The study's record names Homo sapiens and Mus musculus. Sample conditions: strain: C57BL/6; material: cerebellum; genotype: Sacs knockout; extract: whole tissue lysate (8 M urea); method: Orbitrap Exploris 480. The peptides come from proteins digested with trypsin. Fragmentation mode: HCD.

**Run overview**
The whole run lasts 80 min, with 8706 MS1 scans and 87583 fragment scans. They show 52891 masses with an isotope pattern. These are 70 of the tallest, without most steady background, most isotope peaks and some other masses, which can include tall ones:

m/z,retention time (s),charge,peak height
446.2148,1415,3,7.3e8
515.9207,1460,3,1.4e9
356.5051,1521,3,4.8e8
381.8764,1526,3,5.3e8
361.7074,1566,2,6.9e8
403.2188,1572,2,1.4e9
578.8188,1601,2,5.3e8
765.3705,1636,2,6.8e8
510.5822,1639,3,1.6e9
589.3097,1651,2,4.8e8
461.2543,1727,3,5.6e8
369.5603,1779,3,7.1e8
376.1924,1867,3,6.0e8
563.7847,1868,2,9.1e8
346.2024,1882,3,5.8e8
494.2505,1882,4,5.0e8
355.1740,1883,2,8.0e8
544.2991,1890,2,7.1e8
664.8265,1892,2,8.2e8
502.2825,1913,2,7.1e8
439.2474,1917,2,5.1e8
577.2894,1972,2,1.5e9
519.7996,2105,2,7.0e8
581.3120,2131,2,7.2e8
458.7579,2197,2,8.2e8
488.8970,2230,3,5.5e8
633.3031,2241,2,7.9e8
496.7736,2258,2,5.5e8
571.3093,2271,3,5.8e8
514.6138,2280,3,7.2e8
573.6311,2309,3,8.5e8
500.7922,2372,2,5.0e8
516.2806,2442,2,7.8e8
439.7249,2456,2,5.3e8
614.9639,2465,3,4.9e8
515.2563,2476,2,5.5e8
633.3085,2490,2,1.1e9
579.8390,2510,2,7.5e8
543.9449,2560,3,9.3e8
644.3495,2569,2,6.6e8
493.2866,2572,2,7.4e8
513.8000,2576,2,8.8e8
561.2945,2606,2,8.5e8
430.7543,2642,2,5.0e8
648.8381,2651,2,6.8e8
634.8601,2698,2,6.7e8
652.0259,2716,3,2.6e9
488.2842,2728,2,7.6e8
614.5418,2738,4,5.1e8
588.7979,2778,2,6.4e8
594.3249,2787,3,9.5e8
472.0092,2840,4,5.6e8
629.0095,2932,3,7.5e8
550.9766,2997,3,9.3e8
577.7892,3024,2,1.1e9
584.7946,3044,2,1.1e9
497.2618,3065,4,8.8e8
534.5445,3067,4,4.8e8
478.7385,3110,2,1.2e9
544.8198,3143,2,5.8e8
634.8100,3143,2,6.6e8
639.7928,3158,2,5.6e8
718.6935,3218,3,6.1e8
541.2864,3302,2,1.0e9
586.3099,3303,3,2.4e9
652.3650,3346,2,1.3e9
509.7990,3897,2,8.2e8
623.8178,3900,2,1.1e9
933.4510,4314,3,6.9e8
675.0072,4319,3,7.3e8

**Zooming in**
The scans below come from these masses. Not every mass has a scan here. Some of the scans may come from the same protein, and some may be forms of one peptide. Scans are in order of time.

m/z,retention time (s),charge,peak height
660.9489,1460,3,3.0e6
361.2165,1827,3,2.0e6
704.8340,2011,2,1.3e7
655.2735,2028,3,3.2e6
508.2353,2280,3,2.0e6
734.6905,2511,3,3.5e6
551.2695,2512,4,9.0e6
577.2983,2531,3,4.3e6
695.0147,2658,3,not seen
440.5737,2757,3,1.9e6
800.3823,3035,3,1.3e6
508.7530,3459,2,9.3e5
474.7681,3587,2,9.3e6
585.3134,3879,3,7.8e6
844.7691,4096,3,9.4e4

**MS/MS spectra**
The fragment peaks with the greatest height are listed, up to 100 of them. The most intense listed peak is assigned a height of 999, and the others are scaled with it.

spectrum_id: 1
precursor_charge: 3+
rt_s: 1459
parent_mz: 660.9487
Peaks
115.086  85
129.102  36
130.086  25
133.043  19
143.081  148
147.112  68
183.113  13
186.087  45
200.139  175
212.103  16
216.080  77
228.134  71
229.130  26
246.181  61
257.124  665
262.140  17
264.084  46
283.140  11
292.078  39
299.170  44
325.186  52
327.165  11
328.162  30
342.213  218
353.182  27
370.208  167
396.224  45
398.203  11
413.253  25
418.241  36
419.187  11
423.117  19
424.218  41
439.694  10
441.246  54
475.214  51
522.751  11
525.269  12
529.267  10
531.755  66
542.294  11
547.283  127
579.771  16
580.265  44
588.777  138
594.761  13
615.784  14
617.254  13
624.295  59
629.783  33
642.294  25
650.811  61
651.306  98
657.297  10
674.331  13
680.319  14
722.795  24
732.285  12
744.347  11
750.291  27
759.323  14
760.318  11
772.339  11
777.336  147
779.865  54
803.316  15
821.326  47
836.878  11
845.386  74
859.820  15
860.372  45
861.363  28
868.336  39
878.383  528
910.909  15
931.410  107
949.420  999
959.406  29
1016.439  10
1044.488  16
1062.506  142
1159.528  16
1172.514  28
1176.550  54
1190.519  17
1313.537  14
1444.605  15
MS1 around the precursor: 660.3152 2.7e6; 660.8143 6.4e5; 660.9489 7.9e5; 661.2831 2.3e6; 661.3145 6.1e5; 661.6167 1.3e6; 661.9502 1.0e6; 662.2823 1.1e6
Candidate peptides:
* C(cam)MMAQYNRHDSPEDVK (90%)
From: Stress-induced-phosphoprotein 1 (Stip1, Q60864)
Fragment ions:
129.102 → y1-H2O
130.086 → y1-NH3
133.043 → a1
147.112 → y1
246.181 → y2
264.084 → a2
292.078 → b2
423.117 → b3
674.331 → y6
680.319 → y11^2+
744.347 → y12^2+
772.339 → y7-NH3
779.865 → y13^2+
836.878 → y14-NH3^2+
845.386 → y14^2+
859.820 → b14-NH3^2+
868.336 → b14^2+
910.909 → y15^2+

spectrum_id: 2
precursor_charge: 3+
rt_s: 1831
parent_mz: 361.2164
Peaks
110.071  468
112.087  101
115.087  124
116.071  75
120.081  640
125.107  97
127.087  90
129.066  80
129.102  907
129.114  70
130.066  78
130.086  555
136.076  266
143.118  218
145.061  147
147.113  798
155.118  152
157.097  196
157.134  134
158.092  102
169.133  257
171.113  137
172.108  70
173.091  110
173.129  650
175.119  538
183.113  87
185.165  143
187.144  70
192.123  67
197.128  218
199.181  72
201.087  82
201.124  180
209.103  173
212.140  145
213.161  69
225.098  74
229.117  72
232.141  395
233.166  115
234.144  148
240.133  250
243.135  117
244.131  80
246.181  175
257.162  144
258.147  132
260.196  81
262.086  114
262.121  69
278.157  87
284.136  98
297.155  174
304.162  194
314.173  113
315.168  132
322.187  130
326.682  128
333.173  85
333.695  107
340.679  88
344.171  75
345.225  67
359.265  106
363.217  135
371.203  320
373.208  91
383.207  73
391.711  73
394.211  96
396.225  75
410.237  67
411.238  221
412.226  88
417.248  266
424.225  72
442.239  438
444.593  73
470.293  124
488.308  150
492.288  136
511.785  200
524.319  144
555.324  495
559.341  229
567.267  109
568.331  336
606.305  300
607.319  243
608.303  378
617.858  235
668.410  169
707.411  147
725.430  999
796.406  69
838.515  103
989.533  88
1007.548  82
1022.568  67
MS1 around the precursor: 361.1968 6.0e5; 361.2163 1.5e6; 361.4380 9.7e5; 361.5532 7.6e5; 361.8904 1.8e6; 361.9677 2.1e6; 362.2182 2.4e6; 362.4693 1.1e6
Candidate peptides:
* VGSLGLLAHSK (99%)
From: Golgin subfamily A member 3 (Golga3, P55937)
Fragment ions:
110.071 → imm H
129.102 → a2
130.086 → y1-NH3
147.113 → y1
157.097 → b2
234.144 → y2
240.133 → internal-GSL-H2O
244.131 → b3
258.147 → internal-GSL
315.168 → internal-GSLG
322.187 → internal-LAH
363.217 → y7^2+
371.203 → y3
396.225 → b5-H2O
424.225 → y4-H2O
442.239 → y4
555.324 → y5
668.410 → y6
707.411 → y7-H2O
725.430 → y7
838.515 → y8

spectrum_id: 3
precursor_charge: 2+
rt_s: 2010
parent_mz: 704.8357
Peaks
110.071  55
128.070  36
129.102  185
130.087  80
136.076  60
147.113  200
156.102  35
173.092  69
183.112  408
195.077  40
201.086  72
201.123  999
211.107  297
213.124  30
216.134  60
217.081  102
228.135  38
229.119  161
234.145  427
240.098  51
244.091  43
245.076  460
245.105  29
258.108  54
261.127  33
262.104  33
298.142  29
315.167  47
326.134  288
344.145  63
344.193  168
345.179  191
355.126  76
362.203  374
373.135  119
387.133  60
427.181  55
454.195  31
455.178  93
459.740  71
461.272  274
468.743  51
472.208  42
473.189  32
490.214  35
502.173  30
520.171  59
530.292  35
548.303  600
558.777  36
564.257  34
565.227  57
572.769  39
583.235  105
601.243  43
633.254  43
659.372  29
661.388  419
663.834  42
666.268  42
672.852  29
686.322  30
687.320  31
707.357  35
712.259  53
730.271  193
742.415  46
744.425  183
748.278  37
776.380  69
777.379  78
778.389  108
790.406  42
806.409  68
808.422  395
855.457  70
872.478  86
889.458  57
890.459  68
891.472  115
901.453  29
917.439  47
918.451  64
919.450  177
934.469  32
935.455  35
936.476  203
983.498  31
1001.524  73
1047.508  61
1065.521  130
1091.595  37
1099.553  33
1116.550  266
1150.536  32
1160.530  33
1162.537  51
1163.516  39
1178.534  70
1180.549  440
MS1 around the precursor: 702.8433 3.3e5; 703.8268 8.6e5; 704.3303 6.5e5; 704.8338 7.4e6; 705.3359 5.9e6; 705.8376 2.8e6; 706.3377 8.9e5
Candidate peptides:
* EVDEQM(ox)LSVQSK (99%)
From: Tubulin beta-4A chain (Tubb4a, Q9D6F9)
Fragment ions:
129.102 → y1-H2O
130.087 → y1-NH3
147.113 → y1
201.123 → a2
211.107 → b2-H2O
216.134 → y2-H2O
217.081 → internal-DE-CO
228.135 → internal-VQ
229.119 → b2
234.145 → y2
240.098 → internal-EQ-H2O
245.076 → internal-DE
258.108 → internal-EQ
261.127 → internal-M(ox)L
315.167 → internal-SVQ
326.134 → b3-H2O
344.145 → b3
344.193 → y3-H2O
345.179 → y3-NH3
355.126 → internal-DEQ-H2O
362.203 → y3
373.135 → internal-DEQ
455.178 → b4-H2O
459.740 → y8-H2O^2+
461.272 → y4
468.743 → y8^2+
473.189 → b4
520.171 → internal-DEQM(ox)
530.292 → y5-H2O
548.303 → y5
583.235 → b5-H2O
601.243 → b5
661.388 → y6
730.271 → b6-H2O
744.425 → y7-CH4SO
748.278 → b6
790.406 → y7-H2O
808.422 → y7
872.478 → y8-CH4SO
919.450 → y8-NH3
936.476 → y8
1001.524 → y9-CH4SO
1047.508 → y9-H2O
1065.521 → y9
1116.550 → y10-CH4SO
1162.537 → y10-H2O
1163.516 → y10-NH3
1180.549 → y10

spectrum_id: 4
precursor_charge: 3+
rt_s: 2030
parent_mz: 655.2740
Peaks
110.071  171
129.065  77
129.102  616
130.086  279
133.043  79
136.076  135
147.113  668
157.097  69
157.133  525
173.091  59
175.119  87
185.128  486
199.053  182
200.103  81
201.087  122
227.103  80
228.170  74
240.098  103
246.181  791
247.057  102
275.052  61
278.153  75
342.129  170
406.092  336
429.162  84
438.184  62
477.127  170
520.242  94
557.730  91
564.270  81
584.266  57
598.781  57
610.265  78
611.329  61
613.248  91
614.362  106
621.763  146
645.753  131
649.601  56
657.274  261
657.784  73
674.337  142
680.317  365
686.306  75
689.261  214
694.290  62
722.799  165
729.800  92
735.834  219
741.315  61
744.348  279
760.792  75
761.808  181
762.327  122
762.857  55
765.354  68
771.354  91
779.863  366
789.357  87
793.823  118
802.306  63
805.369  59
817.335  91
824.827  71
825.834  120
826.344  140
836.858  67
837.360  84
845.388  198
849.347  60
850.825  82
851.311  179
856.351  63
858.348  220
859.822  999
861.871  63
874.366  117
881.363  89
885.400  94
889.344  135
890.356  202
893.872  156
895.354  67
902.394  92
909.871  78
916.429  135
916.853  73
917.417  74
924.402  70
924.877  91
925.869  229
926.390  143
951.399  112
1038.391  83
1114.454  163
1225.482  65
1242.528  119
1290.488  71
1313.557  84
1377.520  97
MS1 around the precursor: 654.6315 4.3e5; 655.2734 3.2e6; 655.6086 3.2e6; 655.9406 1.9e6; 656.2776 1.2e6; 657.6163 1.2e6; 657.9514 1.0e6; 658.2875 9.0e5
Compared with scan 1, this peptide measures about 17.02 Da lighter. The peaks in common include scan 1's y1, y2, y6, y11^2+, y12^2+, y13^2+ and y14^2+. Shifted by that mass, divided by the ion's charge: that scan's b2 to 275.052, b3 to 406.092, b14^2+ to 859.822.
Candidate peptides:
* C(pyrocam)MMAQYNRHDSPEDVK (75%)
From: Stress-induced-phosphoprotein 1 (Stip1, Q60864), if the peptide is right
Fragment ions:
110.071 → imm H
129.102 → y1-H2O
130.086 → y1-NH3
136.076 → imm Y
147.113 → y1
200.103 → internal-AQ
227.103 → internal-PE
228.170 → y2-H2O
246.181 → y2
247.057 → a2
275.052 → b2
342.129 → internal-PED
406.092 → b3
429.162 → internal-DSPE
477.127 → b4
598.781 → y10^2+
645.753 → b10^2+
649.601 → precursor-NH3^3+
674.337 → y6
680.317 → y11^2+
689.261 → b11^2+
735.834 → y12-NH3^2+
744.348 → y12^2+
771.354 → y7-H2O
779.863 → y13^2+
789.357 → y7
802.306 → b13^2+
836.858 → y14-NH3^2+
837.360 → y14-NH3^2+ M+1
845.388 → y14^2+
850.825 → b14-H2O^2+
851.311 → b14-NH3^2+
859.822 → b14^2+
902.394 → y15-NH3^2+
1038.391 → b8
1290.488 → b10
1377.520 → b11

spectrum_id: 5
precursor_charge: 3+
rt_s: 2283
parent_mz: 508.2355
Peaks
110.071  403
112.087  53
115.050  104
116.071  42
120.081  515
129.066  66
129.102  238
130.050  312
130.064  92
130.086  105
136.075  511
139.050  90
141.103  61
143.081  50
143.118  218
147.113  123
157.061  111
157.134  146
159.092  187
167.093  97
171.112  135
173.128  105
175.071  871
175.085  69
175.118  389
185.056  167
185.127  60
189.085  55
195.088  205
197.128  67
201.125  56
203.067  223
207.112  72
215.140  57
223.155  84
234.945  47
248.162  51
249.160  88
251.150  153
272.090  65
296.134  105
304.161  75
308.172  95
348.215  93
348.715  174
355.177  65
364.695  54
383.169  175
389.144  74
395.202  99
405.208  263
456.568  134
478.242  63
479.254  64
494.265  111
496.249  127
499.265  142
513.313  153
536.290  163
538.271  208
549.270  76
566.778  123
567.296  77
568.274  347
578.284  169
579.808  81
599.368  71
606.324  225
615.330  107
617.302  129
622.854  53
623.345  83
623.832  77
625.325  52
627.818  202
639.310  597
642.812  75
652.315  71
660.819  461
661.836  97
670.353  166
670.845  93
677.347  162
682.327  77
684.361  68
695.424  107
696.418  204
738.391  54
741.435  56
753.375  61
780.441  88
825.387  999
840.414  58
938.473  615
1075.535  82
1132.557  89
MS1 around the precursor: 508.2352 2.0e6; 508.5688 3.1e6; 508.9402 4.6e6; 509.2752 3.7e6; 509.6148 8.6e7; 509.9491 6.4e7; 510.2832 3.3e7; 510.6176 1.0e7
Candidate peptides:
* DSSTGHLWAYTER (99%)
From: Vacuolar protein sorting-associated protein 18 homolog (Vps18, Q8R307)
Fragment ions:
110.071 → imm H
112.087 → imm R-NH3
136.075 → imm Y
159.092 → imm W
167.093 → internal-GH-CO
175.071 → a2
175.118 → y1
185.056 → b2-H2O
189.085 → internal-ST
195.088 → internal-GH
203.067 → b2
223.155 → internal-HL-CO
251.150 → internal-HL
272.090 → b3-H2O
296.134 → internal-TGH
304.161 → y2
308.172 → internal-GHL
383.169 → internal-STGH
405.208 → y3
538.271 → y8^2+
566.778 → y9^2+
568.274 → y4
617.302 → y10^2+
639.310 → y5
652.315 → y11-NH3^2+
660.819 → y11^2+
825.387 → y6
938.473 → y7
1075.535 → y8
1132.557 → y9

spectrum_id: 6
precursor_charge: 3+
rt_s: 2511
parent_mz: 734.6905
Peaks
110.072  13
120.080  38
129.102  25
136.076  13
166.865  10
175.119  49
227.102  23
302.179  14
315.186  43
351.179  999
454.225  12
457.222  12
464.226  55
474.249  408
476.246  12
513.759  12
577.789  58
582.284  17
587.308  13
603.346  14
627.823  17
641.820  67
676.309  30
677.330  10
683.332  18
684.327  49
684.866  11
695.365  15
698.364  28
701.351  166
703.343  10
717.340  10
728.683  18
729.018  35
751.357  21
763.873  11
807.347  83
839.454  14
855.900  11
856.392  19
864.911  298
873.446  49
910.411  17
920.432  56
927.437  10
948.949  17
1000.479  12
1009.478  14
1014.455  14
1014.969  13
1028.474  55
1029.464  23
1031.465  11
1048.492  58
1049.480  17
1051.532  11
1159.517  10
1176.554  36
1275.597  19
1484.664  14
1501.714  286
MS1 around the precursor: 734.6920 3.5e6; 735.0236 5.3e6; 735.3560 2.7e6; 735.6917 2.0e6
Candidate peptides:
* RRAMADPEVQQIMSDPAMR (99%)
From: Stress-induced-phosphoprotein 1 (Stip1, Q60864)
Fragment ions:
175.119 → y1
227.102 → internal-PE
351.179 → b6^2+
454.225 → internal-PEVQ
457.222 → y4-NH3
464.226 → b8^2+
474.249 → y4
513.759 → b9^2+
577.789 → b10^2+
582.284 → internal-PEVQQ
641.820 → b11^2+
676.309 → y6
684.327 → b6-NH3
698.364 → b12^2+
701.351 → b6
728.683 → precursor-H2O^3+
729.018 → precursor-NH3^3+
751.357 → y13^2+
807.347 → y7
855.900 → b15-H2O^2+
856.392 → b15-NH3^2+
864.911 → b15^2+
910.411 → b8-NH3
920.432 → y8
927.437 → b8
948.949 → b17^2+
1009.478 → b9-NH3
1014.969 → y18-NH3^2+
1031.465 → y9-NH3
1048.492 → y9
1159.517 → y10-NH3
1176.554 → y10
1501.714 → y13

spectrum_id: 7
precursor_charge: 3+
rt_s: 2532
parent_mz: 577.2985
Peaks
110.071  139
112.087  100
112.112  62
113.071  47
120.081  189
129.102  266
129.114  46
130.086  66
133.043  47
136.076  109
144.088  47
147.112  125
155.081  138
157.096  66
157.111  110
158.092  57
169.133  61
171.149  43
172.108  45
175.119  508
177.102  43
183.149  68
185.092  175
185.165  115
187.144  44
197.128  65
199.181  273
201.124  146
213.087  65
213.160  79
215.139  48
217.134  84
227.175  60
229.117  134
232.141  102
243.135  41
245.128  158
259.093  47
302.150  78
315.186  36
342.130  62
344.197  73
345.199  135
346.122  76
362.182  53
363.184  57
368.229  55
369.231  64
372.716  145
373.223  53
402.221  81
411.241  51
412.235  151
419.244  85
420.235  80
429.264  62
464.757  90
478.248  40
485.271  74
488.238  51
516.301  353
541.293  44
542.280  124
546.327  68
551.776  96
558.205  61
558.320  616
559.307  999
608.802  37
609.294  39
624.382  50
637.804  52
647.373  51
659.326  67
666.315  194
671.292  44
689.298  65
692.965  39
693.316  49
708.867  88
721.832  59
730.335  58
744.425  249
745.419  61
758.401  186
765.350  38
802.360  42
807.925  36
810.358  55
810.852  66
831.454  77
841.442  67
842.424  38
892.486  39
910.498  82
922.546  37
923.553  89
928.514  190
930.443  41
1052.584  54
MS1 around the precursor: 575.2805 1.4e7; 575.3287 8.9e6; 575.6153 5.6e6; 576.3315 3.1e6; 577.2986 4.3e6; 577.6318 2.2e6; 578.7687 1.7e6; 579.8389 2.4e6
Candidate peptides:
* ETSEELLPSPTATQVK (90%)
From: NADH dehydrogenase [ubiquinone] 1 alpha subcomplex assembly factor 2 (Ndufaf2, Q59J78)
Fragment ions:
129.102 → y1-H2O
130.086 → y1-NH3
147.112 → y1
213.087 → b2-H2O
315.186 → y6-H2O^2+
372.716 → y7^2+
464.757 → y9^2+
546.327 → y5
558.205 → b5-H2O
647.373 → y6
671.292 → b6-H2O
689.298 → b6
744.425 → y7
831.454 → y8
910.498 → y9-H2O
928.514 → y9

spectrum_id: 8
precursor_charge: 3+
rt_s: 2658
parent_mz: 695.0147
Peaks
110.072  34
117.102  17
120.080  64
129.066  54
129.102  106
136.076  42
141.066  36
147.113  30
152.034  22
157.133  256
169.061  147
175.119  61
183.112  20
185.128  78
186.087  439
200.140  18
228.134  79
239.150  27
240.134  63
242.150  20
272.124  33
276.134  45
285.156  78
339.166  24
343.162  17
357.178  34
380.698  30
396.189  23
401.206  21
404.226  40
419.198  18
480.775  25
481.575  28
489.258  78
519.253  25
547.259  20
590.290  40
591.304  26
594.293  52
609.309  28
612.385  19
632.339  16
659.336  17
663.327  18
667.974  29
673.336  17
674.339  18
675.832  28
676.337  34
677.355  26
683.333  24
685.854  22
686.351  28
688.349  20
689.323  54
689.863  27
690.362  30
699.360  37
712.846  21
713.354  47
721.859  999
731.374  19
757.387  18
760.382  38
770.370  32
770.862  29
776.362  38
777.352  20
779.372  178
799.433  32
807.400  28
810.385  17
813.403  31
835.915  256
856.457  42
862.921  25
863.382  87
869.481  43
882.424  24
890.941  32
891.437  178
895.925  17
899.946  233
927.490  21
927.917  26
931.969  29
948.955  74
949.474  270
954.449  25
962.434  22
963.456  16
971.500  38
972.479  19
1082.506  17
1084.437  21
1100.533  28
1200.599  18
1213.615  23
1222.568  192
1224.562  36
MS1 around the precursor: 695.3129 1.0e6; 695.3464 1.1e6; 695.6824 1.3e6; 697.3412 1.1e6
Candidate peptides:
* GQVQLDPQTLQDRDWQR (99%)
From: Breakpoint cluster region protein (Bcr, Q6PAJ1)
Fragment ions:
169.061 → b2-NH3
175.119 → y1
186.087 → b2
200.140 → internal-QV-CO
228.134 → internal-QV
242.150 → internal-QL
285.156 → b3
357.178 → internal-QLD
380.698 → y5^2+
396.189 → b4-NH3
489.258 → y3
609.309 → y9^2+
673.336 → y10^2+
683.333 → internal-PQTLQD
712.846 → y11-H2O^2+
713.354 → y11-NH3^2+
721.859 → y11^2+
731.374 → b13-H2O^2+
760.382 → y5
770.370 → y12-H2O^2+
770.862 → y12-NH3^2+
779.372 → y12^2+
835.915 → y13^2+
882.424 → b15-NH3^2+
890.941 → b15^2+
891.437 → y14-NH3^2+
899.946 → y14^2+
949.474 → y15^2+

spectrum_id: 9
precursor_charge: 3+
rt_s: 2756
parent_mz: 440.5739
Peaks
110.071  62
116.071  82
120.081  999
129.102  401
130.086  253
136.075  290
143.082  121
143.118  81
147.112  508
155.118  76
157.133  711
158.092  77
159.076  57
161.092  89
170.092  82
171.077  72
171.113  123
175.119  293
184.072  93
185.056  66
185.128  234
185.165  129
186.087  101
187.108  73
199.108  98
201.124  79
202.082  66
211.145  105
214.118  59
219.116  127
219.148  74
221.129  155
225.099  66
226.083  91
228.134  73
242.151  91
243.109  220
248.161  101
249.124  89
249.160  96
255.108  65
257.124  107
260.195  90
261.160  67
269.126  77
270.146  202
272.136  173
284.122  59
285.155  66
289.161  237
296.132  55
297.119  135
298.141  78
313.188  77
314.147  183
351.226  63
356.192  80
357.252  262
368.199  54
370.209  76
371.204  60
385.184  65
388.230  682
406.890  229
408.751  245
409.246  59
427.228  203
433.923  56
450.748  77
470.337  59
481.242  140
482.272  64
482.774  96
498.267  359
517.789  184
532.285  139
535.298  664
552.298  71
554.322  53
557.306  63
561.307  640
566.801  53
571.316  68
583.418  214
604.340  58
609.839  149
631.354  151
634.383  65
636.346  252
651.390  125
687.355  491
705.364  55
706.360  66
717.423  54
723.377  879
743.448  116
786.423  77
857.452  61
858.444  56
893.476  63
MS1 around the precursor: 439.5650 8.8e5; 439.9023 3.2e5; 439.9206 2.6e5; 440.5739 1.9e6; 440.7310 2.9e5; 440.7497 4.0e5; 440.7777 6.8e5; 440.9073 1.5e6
Candidate peptides:
* ALQNAVSTFVNR (99%)
From: Hepatocyte growth factor-regulated tyrosine kinase substrate (Hgs, Q99LI8)
Fragment ions:
120.081 → imm F
157.133 → a2
158.092 → y1-NH3
175.119 → y1
185.128 → b2
272.136 → y2-NH3
285.155 → internal-NAV
289.161 → y2
313.188 → b3
314.147 → internal-QNA
356.192 → internal-LQN
371.204 → y3-NH3
388.230 → y3
427.228 → b4
481.242 → b5-NH3
498.267 → b5
535.298 → y4
636.346 → y5
705.364 → y6-H2O
723.377 → y6
893.476 → y8

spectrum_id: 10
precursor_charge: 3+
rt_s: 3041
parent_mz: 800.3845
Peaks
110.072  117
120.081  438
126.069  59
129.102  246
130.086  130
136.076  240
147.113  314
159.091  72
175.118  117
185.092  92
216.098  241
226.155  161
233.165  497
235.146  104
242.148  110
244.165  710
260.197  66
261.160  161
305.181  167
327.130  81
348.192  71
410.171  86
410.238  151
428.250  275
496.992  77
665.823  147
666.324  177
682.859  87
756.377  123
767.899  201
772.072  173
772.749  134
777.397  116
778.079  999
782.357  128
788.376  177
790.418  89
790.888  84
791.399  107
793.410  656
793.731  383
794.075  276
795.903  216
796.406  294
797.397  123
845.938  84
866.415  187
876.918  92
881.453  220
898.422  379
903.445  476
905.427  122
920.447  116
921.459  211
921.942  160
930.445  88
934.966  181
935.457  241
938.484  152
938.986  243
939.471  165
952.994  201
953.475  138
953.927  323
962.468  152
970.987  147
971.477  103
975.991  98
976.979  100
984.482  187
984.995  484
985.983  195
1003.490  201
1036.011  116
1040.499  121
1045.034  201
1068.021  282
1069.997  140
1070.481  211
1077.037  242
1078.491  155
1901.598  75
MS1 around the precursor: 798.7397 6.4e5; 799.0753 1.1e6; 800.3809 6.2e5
Candidate peptides:
* LFSQQGYFLQM(ox)HPDGTIDGTK (99%)
From: Fibroblast growth factor 12 (Fgf12, P61329)
Fragment ions:
110.072 → imm H
120.081 → imm F
129.102 → y1-H2O
130.086 → y1-NH3
136.076 → imm Y
147.113 → y1
233.165 → a2
261.160 → b2
305.181 → y3
348.192 → b3
756.377 → y14-CH4SO^2+
788.376 → y14^2+
898.422 → y16^2+
903.445 → y9
953.927 → y17-NH3^2+
971.477 → b8
1040.499 → y10
1069.997 → y19^2+

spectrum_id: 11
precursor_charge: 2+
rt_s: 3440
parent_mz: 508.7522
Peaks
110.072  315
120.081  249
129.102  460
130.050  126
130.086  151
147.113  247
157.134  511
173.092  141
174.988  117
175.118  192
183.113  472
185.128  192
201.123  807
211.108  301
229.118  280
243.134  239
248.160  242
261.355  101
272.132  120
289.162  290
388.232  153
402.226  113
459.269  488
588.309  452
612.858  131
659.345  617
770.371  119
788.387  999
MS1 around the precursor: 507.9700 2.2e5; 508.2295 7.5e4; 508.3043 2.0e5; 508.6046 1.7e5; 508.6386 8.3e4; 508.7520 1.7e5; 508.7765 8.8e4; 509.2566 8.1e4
Candidate peptides:
* EVEAEAVNR (99%)
From: Dihydropyrimidinase-related protein 2 (Dpysl2, O08553)
Fragment ions:
175.118 → y1
201.123 → a2
211.108 → b2-H2O
229.118 → b2
272.132 → y2-NH3
289.162 → y2
388.232 → y3
459.269 → y4
588.309 → y5
659.345 → y6
770.371 → y7-H2O
788.387 → y7

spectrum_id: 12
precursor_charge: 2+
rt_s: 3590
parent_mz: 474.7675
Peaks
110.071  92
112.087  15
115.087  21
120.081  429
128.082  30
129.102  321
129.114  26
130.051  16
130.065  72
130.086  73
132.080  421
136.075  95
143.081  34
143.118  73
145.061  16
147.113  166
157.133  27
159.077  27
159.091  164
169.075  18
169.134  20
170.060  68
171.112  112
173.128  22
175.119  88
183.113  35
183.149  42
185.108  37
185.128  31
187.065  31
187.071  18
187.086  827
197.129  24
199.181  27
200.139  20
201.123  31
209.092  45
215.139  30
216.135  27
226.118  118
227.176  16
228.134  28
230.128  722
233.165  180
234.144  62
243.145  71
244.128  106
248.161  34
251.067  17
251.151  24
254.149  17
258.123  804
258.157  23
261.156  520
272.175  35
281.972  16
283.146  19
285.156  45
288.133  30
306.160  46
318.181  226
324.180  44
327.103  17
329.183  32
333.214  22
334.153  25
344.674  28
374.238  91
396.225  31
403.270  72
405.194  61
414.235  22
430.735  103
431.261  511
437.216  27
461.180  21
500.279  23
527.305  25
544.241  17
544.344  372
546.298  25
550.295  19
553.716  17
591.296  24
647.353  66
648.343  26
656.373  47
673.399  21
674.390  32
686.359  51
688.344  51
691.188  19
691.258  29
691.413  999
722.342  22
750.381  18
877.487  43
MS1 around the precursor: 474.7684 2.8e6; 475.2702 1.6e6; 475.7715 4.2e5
Candidate peptides:
* AWFLGLNK (99%)
From: Fibroblast growth factor 12 (Fgf12, P61329) (or a close relative)
Fragment ions:
120.081 → imm F
129.102 → y1-H2O
130.086 → y1-NH3
143.118 → internal-LG-CO
147.113 → y1
159.091 → imm W
171.112 → internal-LG
200.139 → internal-LN-CO
216.135 → y4^2+
228.134 → internal-LN
230.128 → a2
243.145 → y2-H2O
244.128 → y2-NH3
258.123 → b2
261.156 → y2
285.156 → internal-GLN
306.160 → internal-WF-CO
318.181 → internal-FLG
334.153 → internal-WF
374.238 → y3
405.194 → b3
414.235 → y4-NH3
430.735 → y7-NH3^2+
431.261 → y4
544.344 → y5
674.390 → y6-NH3
691.413 → y6
877.487 → y7

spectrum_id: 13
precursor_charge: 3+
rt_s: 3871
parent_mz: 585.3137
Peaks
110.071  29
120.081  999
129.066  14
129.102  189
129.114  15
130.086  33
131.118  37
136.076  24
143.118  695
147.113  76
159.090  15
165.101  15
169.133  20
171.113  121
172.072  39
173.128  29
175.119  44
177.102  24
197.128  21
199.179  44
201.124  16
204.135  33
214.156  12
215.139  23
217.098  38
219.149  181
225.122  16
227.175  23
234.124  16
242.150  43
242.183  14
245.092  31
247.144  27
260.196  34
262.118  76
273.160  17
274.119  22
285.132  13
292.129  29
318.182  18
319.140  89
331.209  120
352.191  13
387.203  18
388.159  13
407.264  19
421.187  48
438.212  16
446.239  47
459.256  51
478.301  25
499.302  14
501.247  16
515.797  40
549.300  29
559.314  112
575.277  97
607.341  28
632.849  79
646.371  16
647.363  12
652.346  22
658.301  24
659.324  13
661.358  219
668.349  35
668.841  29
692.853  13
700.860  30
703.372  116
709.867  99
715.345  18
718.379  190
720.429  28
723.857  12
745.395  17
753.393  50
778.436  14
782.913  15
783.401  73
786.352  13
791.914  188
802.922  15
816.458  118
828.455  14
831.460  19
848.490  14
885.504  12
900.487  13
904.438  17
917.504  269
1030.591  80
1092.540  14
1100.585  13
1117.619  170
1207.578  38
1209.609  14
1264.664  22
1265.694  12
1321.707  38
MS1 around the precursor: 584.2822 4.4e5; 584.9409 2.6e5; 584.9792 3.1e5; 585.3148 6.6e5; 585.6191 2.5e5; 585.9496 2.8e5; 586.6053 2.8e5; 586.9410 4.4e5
Candidate peptides:
* GIFNGFSITLKEDGVR at M+1 (90%)
* M(ox)VKNAPFLLSFSVER (5%)
The evidence is split between these peptides.
From: Solute carrier family 25 member 3 (Slc25a3, Q8VEM8)
Fragment ions (first sequence):
120.081 → imm F
129.114 → imm R
143.118 → a2
171.113 → b2
172.072 → internal-NG
173.128 → internal-SI-CO
175.119 → y1
197.128 → internal-IT-H2O
201.124 → internal-SI
215.139 → internal-IT
234.124 → internal-FN-CO
262.118 → internal-FN
274.119 → internal-GFS-H2O
292.129 → internal-GFS
318.182 → b3
319.140 → internal-FNG
331.209 → y3
352.191 → y6^2+
446.239 → y4
459.256 → y8^2+
515.797 → y9^2+
559.314 → y10^2+
575.277 → y5
632.849 → y11^2+
661.358 → y12^2+
703.372 → y6
709.867 → y13-NH3^2+
718.379 → y13^2+
782.913 → y14-H2O^2+
783.401 → y14-NH3^2+
791.914 → y14^2+
816.458 → y7
917.504 → y8
1030.591 → y9
1100.585 → y10-NH3
1117.619 → y10
1321.707 → y12

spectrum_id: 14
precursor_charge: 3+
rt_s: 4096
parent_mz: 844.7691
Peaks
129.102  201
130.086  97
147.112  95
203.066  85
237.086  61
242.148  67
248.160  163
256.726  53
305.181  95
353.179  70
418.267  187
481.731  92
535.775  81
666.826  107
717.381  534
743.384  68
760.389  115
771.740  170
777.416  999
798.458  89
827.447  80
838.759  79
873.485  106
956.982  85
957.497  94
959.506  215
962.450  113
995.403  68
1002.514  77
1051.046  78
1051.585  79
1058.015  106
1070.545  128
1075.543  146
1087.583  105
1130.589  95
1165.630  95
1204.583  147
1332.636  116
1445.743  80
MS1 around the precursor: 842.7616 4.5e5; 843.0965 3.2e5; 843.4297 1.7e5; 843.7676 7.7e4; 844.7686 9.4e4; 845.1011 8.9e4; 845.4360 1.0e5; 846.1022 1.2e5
Candidate peptides:
* SDPTYRELIEQLQNKPSDLGTK (99%)
From: Stress-induced-phosphoprotein 1 (Stip1, Q60864)
Fragment ions:
129.102 → y1-H2O
130.086 → y1-NH3
147.112 → y1
203.066 → b2
242.148 → internal-QL
248.160 → y2
305.181 → y3
418.267 → y4
481.731 → b8^2+
535.775 → y10-NH3^2+
666.826 → b11^2+
717.381 → y7
777.416 → y14-NH3^2+
827.447 → y8-H2O
838.759 → precursor-H2O^3+
956.982 → b16^2+
959.506 → y9
962.450 → b8
1058.015 → b18^2+
1070.545 → y10-NH3
1075.543 → b9
1087.583 → y10
1165.630 → y20^2+
1204.583 → b10
1332.636 → b11
1445.743 → b12

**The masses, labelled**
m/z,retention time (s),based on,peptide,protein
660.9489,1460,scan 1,C(cam)MMAQYNRHDSPEDVK,Stip1
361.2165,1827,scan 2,VGSLGLLAHSK,Golga3
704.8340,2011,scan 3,EVDEQM(ox)LSVQSK,Tubb4a
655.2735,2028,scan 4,C(pyrocam)MMAQYNRHDSPEDVK (uncertain),"Stip1, if the peptide is right"
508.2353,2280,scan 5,DSSTGHLWAYTER,Vps18
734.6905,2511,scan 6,RRAMADPEVQQIMSDPAMR,Stip1
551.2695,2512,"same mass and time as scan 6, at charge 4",RRAMADPEVQQIMSDPAMR,Stip1
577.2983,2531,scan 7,ETSEELLPSPTATQVK,Ndufaf2
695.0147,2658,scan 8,GQVQLDPQTLQDRDWQR,Bcr
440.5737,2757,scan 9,ALQNAVSTFVNR,Hgs
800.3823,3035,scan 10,LFSQQGYFLQM(ox)HPDGTIDGTK,Fgf12
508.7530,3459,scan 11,EVEAEAVNR,Dpysl2
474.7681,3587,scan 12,AWFLGLNK,Fgf12 (or a close relative)
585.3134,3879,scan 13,GIFNGFSITLKEDGVR at M+1,Slc25a3
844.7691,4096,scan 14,SDPTYRELIEQLQNKPSDLGTK,Stip1

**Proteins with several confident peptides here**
- Scans 1, 6 and 14: 3 peptides of Stress-induced-phosphoprotein 1 (Stip1, Q60864). These scans cover residues 148-169 and 471-505 of its 543 residues. Scan 4 may belong here too.
- Scans 10 and 12: 2 peptides of Fibroblast growth factor 12 (Fgf12, P61329). These scans cover residues 77-97 and 172-179 of its 243 residues. 1 of the peptides could also come from a close relative.